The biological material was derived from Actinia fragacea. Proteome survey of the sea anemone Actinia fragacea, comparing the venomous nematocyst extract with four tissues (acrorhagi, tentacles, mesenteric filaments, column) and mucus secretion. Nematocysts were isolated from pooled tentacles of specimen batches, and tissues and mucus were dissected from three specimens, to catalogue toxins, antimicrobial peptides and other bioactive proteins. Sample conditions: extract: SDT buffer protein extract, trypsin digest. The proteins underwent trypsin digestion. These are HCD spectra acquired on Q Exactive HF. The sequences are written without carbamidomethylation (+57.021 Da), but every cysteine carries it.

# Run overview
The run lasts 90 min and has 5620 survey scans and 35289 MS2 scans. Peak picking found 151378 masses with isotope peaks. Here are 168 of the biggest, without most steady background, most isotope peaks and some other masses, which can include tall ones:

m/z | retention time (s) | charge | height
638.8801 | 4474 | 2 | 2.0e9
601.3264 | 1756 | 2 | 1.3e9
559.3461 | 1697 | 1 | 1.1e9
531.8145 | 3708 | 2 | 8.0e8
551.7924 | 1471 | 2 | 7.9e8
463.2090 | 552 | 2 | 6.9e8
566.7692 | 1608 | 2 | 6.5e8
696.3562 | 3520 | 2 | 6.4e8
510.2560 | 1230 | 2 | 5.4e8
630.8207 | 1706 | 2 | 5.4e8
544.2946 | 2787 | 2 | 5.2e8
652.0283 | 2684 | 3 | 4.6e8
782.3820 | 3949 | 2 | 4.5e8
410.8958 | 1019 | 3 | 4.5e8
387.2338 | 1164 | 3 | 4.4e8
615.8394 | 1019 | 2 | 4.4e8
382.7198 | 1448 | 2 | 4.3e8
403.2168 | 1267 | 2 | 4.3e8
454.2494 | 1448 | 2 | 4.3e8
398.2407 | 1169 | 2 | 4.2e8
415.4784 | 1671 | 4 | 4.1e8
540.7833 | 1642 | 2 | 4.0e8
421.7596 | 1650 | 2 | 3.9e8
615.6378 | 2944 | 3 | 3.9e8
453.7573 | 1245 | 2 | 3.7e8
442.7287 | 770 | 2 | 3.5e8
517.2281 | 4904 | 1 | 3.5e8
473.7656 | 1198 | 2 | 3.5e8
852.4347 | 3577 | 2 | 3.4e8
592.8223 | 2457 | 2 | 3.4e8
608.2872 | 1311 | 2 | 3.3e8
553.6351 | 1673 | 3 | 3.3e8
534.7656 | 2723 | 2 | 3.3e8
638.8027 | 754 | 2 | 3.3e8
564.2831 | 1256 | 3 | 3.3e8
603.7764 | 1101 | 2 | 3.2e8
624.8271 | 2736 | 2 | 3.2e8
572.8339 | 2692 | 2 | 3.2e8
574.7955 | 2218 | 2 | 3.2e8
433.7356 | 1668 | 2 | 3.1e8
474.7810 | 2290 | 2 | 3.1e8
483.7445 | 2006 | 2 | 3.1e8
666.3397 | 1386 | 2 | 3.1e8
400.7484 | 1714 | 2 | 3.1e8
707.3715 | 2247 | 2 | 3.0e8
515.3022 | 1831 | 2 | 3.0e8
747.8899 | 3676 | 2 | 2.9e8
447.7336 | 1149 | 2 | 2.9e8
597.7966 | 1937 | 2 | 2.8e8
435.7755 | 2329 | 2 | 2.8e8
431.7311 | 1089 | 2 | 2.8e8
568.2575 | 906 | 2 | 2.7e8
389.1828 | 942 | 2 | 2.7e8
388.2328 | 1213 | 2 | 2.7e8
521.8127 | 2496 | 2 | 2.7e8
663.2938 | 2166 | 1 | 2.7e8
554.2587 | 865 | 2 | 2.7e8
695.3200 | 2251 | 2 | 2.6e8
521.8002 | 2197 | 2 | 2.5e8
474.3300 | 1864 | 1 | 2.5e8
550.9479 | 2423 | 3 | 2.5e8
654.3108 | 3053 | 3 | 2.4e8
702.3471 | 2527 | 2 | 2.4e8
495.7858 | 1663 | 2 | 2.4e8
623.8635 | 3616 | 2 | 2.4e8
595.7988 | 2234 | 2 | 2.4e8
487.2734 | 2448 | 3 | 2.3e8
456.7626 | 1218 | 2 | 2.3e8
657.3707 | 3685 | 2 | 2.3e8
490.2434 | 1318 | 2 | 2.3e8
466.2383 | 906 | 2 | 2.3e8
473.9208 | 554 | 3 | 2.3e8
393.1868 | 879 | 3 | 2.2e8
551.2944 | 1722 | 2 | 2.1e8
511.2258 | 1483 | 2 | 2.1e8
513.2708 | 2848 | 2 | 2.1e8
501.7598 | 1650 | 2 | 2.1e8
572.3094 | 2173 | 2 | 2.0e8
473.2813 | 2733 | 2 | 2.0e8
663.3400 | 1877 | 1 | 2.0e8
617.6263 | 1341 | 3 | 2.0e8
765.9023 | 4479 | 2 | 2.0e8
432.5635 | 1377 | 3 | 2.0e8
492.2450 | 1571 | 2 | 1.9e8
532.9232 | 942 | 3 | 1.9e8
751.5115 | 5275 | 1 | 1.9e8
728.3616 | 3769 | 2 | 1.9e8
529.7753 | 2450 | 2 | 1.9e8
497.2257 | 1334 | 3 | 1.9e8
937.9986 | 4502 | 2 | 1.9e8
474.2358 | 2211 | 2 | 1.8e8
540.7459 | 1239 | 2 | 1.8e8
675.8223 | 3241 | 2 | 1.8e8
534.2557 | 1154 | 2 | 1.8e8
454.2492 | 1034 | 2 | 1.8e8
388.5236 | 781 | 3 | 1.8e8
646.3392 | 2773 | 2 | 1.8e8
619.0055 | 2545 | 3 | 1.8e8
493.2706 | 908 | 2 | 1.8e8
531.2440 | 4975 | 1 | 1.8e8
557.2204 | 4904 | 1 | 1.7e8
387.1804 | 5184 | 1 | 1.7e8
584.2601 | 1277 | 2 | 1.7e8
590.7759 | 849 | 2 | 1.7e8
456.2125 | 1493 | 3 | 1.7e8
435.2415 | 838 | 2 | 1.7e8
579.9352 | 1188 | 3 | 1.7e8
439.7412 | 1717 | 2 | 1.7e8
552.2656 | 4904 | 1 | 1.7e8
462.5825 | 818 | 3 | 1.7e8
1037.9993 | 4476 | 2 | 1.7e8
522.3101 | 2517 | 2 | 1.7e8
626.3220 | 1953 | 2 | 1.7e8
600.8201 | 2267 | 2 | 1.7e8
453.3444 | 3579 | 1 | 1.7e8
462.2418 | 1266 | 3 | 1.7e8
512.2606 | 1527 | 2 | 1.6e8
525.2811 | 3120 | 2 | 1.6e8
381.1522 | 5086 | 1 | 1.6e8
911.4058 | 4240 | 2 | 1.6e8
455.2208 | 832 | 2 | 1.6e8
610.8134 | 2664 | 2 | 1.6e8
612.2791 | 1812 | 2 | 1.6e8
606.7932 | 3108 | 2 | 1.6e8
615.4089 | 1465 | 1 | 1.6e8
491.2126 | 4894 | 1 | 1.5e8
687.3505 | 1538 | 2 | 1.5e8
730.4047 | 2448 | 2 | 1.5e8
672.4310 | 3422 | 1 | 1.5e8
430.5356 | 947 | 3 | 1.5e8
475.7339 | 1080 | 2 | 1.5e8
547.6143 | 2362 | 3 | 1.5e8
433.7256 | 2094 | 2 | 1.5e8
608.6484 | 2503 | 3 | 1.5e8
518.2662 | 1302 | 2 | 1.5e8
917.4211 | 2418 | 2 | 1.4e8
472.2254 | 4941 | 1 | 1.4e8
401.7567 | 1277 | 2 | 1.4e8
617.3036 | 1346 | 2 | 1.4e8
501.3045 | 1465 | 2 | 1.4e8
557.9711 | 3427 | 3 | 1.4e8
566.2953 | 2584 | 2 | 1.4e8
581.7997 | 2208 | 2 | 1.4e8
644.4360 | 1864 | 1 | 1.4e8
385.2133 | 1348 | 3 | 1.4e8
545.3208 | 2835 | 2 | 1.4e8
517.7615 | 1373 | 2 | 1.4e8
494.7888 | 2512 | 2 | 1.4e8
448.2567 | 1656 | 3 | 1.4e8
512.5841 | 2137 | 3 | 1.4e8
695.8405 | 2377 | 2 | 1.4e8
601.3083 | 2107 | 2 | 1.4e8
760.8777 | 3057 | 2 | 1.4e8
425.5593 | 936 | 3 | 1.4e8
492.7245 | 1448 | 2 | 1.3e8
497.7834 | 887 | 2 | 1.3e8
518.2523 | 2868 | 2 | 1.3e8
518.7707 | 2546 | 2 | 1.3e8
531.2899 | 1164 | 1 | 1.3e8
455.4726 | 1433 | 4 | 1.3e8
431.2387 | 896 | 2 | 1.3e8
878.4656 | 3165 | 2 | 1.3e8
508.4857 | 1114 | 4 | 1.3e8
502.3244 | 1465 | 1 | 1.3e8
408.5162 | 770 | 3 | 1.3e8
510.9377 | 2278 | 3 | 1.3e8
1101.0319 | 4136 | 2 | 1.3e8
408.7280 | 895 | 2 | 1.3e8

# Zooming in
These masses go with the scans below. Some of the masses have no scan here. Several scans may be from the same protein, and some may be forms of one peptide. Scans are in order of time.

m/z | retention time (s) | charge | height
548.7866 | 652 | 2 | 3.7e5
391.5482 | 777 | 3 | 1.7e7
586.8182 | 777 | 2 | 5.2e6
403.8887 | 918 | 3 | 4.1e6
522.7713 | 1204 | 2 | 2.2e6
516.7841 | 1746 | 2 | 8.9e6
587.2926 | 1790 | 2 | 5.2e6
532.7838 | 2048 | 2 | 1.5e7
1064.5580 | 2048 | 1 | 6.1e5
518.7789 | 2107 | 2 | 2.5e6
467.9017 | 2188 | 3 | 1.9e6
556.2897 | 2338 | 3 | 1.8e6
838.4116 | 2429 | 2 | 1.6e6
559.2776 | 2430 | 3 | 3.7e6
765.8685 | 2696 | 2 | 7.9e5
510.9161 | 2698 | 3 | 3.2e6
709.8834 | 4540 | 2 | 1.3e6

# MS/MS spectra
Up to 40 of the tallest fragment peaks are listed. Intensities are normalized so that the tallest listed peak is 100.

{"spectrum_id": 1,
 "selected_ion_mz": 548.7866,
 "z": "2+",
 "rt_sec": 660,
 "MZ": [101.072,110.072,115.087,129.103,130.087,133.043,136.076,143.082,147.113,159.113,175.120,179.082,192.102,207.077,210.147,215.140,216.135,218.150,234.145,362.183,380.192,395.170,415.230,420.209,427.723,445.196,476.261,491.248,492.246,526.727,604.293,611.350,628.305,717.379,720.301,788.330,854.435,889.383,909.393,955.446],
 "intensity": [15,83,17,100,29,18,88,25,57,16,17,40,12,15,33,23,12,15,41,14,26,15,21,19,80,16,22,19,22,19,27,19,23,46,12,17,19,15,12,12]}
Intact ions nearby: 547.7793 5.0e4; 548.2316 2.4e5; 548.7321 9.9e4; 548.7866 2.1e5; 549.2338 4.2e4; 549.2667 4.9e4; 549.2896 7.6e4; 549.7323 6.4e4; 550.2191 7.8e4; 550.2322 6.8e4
Assignments: y1-H2O 129.103; imm. H 110.072; y7^2 427.723; y1 147.113; y6 717.379; y1-NH3 130.087; y5 604.293; b3 380.192; a2 215.140; y8^2 492.246; y7 854.435; y2 218.150; imm. Q 101.072; b3-H2O 362.183
Call: LEHLEEQAK (confident, 99%)
Source protein: Tropomodulin-1-like (LOC116299878, A0A6P8IEN3, Actinia tenebrosa)

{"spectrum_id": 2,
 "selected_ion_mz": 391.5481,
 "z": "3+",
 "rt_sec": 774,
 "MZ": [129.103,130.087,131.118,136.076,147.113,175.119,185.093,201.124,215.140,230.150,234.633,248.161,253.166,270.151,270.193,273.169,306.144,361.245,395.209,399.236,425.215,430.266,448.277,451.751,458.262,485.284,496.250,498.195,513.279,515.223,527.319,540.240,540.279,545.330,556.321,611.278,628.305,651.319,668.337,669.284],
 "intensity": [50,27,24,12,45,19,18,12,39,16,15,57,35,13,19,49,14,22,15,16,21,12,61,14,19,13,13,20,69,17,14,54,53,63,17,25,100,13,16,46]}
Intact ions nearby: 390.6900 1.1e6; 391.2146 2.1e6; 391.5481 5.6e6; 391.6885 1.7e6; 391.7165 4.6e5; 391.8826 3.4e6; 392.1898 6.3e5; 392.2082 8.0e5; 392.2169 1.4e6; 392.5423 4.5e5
Assignments: b5 628.305; b4 513.279; y5 545.330; y4 448.277; y2 248.161; y1-H2O 129.103; y5^2 273.169; y1 147.113; internal LT 215.140; b2-NH3 253.166; y1-NH3 130.087; b5-NH3 611.278; y3 361.245; b2 270.193; internal PS 185.093; internal REND 515.223; b3 399.236; y2-H2O 230.150; b5-NH3^2 306.144; y5-H2O 527.319; b4-NH3 496.250; a4 485.284; y4-H2O 430.266; internal SL 201.124
Call: LRENDPSLTK (confident, 99%)
Source protein: Tropomodulin-1-like (LOC116299878, A0A6P8IEN3, Actinia tenebrosa)

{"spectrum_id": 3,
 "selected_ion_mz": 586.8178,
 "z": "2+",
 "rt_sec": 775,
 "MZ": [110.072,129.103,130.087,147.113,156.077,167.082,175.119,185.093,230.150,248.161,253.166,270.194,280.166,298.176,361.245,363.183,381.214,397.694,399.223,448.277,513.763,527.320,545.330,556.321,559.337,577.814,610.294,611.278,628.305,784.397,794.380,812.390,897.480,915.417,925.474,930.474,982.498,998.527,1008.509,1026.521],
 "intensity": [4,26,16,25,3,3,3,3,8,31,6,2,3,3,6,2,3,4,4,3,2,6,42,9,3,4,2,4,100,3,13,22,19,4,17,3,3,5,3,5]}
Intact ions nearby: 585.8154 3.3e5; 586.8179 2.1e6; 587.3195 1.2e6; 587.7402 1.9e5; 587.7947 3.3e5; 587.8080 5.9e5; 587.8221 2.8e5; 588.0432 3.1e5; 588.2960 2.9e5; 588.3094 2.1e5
The same neutral mass as scan 2, at another charge and at about the same time. Recurring here: that scan's b2, b5, y1, y2, y3, y4 and y5.
Assignments: b5 628.305; y5 545.330; y2 248.161; y1-H2O 129.103; y1 147.113; b7 812.390; a8 897.480; b8 925.474; y1-NH3 130.087; b7-H2O 794.380; y2-H2O 230.150; y3 361.245; b2-NH3 253.166; y5-H2O 527.320; b9 1026.521; a9 998.527; b7-H2O^2 397.694; internal PSLT 399.223; precursor-H2O^2 577.814; b5-NH3 611.278; y4 448.277; b9-H2O 1008.509; a7 784.397; internal PS 185.093; internal PSL-H2O 280.166; internal PSL 298.176; internal PS-H2O 167.082; b6^2 363.183; b2 270.194; b5-H2O 610.294; b9^2 513.763
Call: LRENDPSLTK (confident, 99%)
Source protein: Tropomodulin-1-like (LOC116299878, A0A6P8IEN3, Actinia tenebrosa)

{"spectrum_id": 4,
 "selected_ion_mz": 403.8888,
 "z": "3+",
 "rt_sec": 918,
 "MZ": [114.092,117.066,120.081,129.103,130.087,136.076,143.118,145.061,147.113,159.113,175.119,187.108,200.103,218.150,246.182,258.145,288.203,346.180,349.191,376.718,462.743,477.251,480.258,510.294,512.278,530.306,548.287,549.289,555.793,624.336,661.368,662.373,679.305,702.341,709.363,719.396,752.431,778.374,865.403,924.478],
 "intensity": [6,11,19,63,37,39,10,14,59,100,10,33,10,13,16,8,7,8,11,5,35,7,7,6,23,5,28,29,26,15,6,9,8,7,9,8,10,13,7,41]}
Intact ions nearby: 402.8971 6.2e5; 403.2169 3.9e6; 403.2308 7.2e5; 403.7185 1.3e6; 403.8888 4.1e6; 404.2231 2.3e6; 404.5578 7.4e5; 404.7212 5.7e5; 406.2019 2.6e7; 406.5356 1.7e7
Assignments: imm. Y 136.076; y5 549.289; y1 175.119; y6 662.373; y7 719.396
Call: KYTPGIVM[Oxidation]GAR at M+1 (possible, 55%)
Source protein: Tropomodulin-1-like (LOC116299878, A0A6P8IEN3, Actinia tenebrosa), if the peptide is right

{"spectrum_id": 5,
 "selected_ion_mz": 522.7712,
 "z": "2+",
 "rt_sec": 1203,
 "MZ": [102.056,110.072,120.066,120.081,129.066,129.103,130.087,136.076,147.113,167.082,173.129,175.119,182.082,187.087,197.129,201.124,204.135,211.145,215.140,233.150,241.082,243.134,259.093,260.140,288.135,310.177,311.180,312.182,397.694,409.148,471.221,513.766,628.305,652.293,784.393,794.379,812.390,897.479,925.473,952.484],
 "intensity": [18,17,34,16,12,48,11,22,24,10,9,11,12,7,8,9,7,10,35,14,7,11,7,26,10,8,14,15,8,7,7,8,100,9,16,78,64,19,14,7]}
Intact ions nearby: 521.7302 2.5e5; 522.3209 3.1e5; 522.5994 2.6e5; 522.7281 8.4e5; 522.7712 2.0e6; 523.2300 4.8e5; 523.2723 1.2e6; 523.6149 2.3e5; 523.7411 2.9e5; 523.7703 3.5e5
Compared with scan 3, this peptide measures about 128.09 Da lighter. Recurring here: scan 3's b5, b7 and b8. Moved by the same mass: that scan's y2 to 120.066 (y1 here), y3 to 233.150 (y2 here).
Assignments: b5 628.305; b7-H2O 794.379; b7 812.390; y2-H2O 215.140; y1 120.066; a8 897.479; y1-H2O 102.056; a7 784.393; b8 925.473; y2 233.150; internal SL 201.124; internal SL-CO 173.129; b7-H2O^2 397.694; precursor-H2O^2 513.766
Call: LRENDPSLT (possible, 60%)
Source protein: Tropomodulin-1-like (LOC116299878, A0A6P8IEN3, Actinia tenebrosa), if the peptide is right

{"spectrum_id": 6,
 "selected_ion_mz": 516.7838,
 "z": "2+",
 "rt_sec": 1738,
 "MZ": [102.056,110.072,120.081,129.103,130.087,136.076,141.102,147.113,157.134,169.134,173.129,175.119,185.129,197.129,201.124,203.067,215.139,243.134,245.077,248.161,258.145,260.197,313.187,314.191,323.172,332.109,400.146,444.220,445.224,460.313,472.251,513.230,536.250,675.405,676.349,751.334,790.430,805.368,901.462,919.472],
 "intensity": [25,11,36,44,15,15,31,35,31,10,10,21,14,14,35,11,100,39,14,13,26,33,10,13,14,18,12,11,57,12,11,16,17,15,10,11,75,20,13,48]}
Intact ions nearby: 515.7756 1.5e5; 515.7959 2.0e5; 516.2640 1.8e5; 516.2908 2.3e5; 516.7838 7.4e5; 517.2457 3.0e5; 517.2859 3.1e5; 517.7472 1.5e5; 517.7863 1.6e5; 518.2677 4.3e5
Assignments: a2 215.139; y7 790.430; y8 919.472; y1-H2O 129.103; b2 243.134; y1 147.113; y2 260.197; imm. E 102.056; y1-NH3 130.087; y6 675.405; y8-H2O 901.462; y4 460.313
Call: LEDNTSLLK (confident, 99%)
Source protein: Tropomodulin-1-like (LOC116299878, A0A6P8IEN3, Actinia tenebrosa)

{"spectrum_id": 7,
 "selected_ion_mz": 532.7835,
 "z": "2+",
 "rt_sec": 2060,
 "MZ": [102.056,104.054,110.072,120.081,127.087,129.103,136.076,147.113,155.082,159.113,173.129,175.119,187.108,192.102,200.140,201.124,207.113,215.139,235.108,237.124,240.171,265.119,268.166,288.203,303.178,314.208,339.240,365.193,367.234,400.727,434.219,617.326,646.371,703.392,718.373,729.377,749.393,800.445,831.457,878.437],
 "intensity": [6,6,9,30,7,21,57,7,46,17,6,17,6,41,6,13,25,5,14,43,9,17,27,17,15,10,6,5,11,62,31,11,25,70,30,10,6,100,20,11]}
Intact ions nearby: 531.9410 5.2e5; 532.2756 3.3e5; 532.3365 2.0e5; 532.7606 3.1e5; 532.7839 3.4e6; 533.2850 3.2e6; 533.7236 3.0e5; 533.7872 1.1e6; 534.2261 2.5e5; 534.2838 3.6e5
Assignments: y8 800.445; y7 703.392; y8^2 400.727; imm. Y 136.076; internal PG 155.082; a2 237.124; y4 434.219; internal PGI 268.166; y6 646.371; b2 265.119; y1 175.119; y3 303.178; internal PGIV 367.234; internal PG-CO 127.087; imm. M 104.054
Call: YTPGIVMGAR (confident, 99%)
Source protein: Tropomodulin-1-like (LOC116299878, A0A6P8IEN3, Actinia tenebrosa)

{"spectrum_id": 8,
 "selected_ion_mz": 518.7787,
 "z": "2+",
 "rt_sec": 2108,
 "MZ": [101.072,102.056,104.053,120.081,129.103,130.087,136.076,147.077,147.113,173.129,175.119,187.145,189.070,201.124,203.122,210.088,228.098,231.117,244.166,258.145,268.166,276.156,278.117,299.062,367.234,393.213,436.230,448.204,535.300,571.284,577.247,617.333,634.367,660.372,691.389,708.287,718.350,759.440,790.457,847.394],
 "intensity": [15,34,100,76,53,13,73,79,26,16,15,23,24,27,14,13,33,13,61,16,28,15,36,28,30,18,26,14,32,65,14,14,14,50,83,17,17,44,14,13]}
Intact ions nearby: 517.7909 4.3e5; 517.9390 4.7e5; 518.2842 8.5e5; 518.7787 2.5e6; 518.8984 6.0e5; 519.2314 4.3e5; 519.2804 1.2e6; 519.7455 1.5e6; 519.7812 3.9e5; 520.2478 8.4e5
Assignments: imm. M 104.053; y2 147.077; imm. Y 136.076; b6 660.372; b7 759.440; y3 278.117; internal PGIV 367.234; internal PGI 268.166; b3 393.213
Call: KYTPGIVMGA (likely, 80%)
Source protein: Tropomodulin-1-like (LOC116299878, A0A6P8IEN3, Actinia tenebrosa), if the peptide is right

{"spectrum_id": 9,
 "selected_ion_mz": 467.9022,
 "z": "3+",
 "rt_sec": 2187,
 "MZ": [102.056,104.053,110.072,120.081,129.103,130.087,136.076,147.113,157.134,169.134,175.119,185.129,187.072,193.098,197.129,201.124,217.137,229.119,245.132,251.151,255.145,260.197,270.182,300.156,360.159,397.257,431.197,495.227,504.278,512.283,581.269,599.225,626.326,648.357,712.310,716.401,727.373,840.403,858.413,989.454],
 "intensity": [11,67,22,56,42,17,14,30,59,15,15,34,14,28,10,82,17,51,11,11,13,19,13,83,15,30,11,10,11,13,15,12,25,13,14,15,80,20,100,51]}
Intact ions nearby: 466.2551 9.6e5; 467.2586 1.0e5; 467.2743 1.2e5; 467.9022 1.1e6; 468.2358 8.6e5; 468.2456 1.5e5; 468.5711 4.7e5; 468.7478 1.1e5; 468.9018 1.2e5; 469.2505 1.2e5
Assignments: y7 858.413; b3 300.156; internal DL-CO 201.124; y6 727.373; imm. M 104.053; a2 157.134; internal DL 229.119; y8 989.454; y1-H2O 129.103; b2 185.129; y1 147.113; y3 397.257; y5 626.326; imm. H 110.072; y7-H2O 840.403; y2 260.197; internal LM-CO 217.137; y1-NH3 130.087; internal DLM 360.159; internal AD 187.072; y4 512.283; internal HL 251.151; internal LM 245.132; internal ADLM 431.197; y8^2 495.227
Call: IADLMMTNDHLK (confident, 99%)
Source protein: Tropomodulin-1-like (LOC116299878, A0A6P8IEN3, Actinia tenebrosa)

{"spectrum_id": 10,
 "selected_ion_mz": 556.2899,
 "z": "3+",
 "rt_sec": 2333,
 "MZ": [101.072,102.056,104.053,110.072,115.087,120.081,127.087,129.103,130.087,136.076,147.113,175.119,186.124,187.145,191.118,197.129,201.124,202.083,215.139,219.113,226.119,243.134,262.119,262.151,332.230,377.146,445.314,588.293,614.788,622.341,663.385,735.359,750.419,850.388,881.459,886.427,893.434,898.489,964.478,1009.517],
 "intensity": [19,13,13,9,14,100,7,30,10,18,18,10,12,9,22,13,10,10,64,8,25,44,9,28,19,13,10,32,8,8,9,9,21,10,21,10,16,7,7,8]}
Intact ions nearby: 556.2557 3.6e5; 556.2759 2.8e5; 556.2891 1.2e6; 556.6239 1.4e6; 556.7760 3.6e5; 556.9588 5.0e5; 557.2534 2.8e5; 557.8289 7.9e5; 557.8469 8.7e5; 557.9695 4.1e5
Assignments: a2 215.139; b2 243.134; y1-H2O 129.103; y8 881.459; y7 750.419; y3 332.230; imm. Q 101.072; y1 147.113; imm. E 102.056; imm. M 104.053; y1-NH3 130.087; y4 445.314; y6 663.385; y9 1009.517
Call: LELSNTQMSSMIGKK (confident, 99%)
Source protein: Tropomodulin-1-like (LOC116299878, A0A6P8IEN3, Actinia tenebrosa)

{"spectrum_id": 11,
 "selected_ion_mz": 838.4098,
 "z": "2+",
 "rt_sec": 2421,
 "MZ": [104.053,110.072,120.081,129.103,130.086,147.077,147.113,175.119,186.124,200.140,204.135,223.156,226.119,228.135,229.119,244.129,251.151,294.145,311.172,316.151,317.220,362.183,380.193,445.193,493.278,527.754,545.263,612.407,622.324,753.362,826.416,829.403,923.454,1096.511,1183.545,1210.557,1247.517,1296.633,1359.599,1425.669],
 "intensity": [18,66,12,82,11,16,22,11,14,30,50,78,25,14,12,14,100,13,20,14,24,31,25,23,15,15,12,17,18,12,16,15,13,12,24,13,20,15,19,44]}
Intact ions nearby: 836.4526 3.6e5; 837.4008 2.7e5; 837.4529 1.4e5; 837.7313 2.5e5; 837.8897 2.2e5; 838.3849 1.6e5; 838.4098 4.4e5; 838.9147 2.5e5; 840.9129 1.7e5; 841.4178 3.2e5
Assignments: b2 251.151; y1-H2O 129.103; a2 223.156; imm. H 110.072; y2 204.135; y13 1425.669; b3-H2O 362.183; b3 380.193; y3 317.220; y11 1183.545; y1 147.113; b12 1359.599; imm. M 104.053; y6 622.324; b9^2 527.754; precursor-H2O^2 829.403; b4 493.278; y12 1296.633; y2-H2O 186.124; b11-H2O 1210.557; b8 923.454; y10 1096.511; y7 753.362; y1-NH3 130.086
Call: HLELSNTQMSSMIGK (confident, 99%)
Source protein: Tropomodulin-1-like (LOC116299878, A0A6P8IEN3, Actinia tenebrosa)

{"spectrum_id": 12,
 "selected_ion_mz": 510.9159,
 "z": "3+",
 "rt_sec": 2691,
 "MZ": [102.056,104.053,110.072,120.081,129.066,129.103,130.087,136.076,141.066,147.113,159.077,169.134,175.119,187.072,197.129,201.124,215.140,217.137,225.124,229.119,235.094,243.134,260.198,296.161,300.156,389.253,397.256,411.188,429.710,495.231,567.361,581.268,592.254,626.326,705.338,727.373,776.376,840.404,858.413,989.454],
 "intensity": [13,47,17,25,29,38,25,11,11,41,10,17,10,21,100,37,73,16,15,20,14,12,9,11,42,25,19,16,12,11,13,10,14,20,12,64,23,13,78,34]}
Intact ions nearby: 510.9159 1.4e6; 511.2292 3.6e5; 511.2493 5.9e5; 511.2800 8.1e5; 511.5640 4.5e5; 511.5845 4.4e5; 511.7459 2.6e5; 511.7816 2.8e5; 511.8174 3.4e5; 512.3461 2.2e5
Compared with scan 9, this peptide measures about 129.04 Da heavier. The peaks in common include scan 9's y1, y2, y3, y5, y6, y7, y8 and y8^2.
Assignments: y7 858.413; a2 215.140; y6 727.373; imm. M 104.053; internal IAD 300.156; y1 147.113; y1-H2O 129.103; internal DL-CO 201.124; y8 989.454; y1-NH3 130.087; internal AD 187.072; internal DL 229.119; y5 626.326; y3 397.256; imm. H 110.072; b4-H2O 411.188; b2-H2O 225.124; y7-H2O 840.404; a1 102.056; y7^2 429.710; b2 243.134; y8^2 495.231; b3-H2O 296.161; internal AD-CO 159.077; y2 260.198
Call: EIADLMMTNDHLK (confident, 99%)
Source protein: Tropomodulin-1-like (LOC116299878, A0A6P8IEN3, Actinia tenebrosa)

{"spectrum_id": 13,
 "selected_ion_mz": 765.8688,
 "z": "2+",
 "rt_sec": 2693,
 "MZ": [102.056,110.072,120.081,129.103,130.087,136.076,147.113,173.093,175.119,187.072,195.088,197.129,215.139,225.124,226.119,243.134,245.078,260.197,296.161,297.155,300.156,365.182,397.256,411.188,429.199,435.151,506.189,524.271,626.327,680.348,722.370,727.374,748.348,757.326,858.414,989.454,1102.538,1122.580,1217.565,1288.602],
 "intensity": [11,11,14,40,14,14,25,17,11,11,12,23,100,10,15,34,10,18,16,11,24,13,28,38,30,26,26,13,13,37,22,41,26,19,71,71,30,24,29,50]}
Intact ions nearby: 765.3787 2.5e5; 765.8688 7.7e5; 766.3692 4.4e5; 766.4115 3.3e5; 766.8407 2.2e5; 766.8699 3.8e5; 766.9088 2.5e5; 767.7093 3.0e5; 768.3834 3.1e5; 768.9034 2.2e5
Same neutral mass as scan 12, at another charge and at about the same time. Recurring here: scan 12's b2, y1, y2, y3, y5, y6, y7 and y8.
Assignments: a2 215.139; y8 989.454; y7 858.414; y11 1288.602; y6 727.374; y1-H2O 129.103; b4-H2O 411.188; b2 243.134; b4 429.199; y9 1102.538; y10 1217.565; y3 397.256; y1 147.113; internal IAD 300.156; y2 260.197; b3-H2O 296.161; y1-NH3 130.087; b5-H2O 524.271; y5 626.327; imm. H 110.072; a1 102.056; internal AD 187.072; b2-H2O 225.124
Call: EIADLMMTNDHLK (confident, 99%)
Source protein: Tropomodulin-1-like (LOC116299878, A0A6P8IEN3, Actinia tenebrosa)

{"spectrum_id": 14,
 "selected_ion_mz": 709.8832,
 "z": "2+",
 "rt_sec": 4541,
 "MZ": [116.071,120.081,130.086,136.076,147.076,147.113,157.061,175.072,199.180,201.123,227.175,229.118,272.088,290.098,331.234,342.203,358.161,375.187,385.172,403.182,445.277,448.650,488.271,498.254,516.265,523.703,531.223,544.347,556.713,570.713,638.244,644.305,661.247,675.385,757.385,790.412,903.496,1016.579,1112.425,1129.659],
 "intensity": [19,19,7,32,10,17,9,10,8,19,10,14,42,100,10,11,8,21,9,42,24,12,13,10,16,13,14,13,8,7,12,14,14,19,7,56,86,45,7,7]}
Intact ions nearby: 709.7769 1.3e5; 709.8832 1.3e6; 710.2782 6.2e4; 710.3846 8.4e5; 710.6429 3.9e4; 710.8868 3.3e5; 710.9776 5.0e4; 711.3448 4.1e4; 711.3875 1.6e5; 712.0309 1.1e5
Assignments: b3 290.098; y8 903.496; y7 790.412; y9 1016.579; b4 403.182; b3-H2O 272.088; y4 445.277; a4 375.187; y6 675.385; internal DL-CO 201.123; y1 147.113; b5 516.265; internal DL 229.118; y5 544.347; a5 488.271; internal DLL 342.203; internal LL 227.175; a2 147.076; y3 331.234; b2 175.072; b5-H2O 498.254; b2-H2O 157.061; b4-H2O 385.172; internal LL-CO 199.180; y10 1129.659; y1-NH3 130.086
Call: SSDLLLDMVNAIK (confident, 99%)
Source protein: Tropomodulin-1-like (LOC116299878, A0A6P8IEN3, Actinia tenebrosa)

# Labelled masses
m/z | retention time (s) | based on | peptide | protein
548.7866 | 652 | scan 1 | LEHLEEQAK | Tropomodulin-1-like (A0A6P8IEN3)
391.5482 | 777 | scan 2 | LRENDPSLTK | Tropomodulin-1-like (A0A6P8IEN3)
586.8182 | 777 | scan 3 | LRENDPSLTK | Tropomodulin-1-like (A0A6P8IEN3)
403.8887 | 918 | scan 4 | KYTPGIVM[Oxidation]GAR at M+1 (uncertain) | Tropomodulin-1-like (A0A6P8IEN3), if the peptide is right
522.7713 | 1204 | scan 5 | LRENDPSLT (uncertain) | Tropomodulin-1-like (A0A6P8IEN3), if the peptide is right
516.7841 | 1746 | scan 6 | LEDNTSLLK | Tropomodulin-1-like (A0A6P8IEN3)
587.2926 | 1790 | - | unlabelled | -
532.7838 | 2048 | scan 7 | YTPGIVMGAR | Tropomodulin-1-like (A0A6P8IEN3)
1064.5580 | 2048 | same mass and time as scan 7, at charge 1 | YTPGIVMGAR | Tropomodulin-1-like (A0A6P8IEN3)
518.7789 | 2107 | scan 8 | KYTPGIVMGA (uncertain) | Tropomodulin-1-like (A0A6P8IEN3), if the peptide is right
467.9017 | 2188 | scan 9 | IADLMMTNDHLK | Tropomodulin-1-like (A0A6P8IEN3)
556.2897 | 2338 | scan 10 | LELSNTQMSSMIGKK | Tropomodulin-1-like (A0A6P8IEN3)
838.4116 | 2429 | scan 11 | HLELSNTQMSSMIGK | Tropomodulin-1-like (A0A6P8IEN3)
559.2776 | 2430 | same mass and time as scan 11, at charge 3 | HLELSNTQMSSMIGK | Tropomodulin-1-like (A0A6P8IEN3)
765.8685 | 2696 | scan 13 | EIADLMMTNDHLK | Tropomodulin-1-like (A0A6P8IEN3)
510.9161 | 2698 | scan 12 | EIADLMMTNDHLK | Tropomodulin-1-like (A0A6P8IEN3)
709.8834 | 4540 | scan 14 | SSDLLLDMVNAIK | Tropomodulin-1-like (A0A6P8IEN3)

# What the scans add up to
- Scans 1, 2, 3, 6, 7, 9, 10, 11, 12, 13 and 14: 9 peptides of Tropomodulin-1-like (LOC116299878, A0A6P8IEN3, Actinia tenebrosa). These scans cover residues 71-79, 167-176, 197-206, 222-250, 272-284 and 313-321 of its 389 residues. Scans 4, 5 and 8 may belong here too.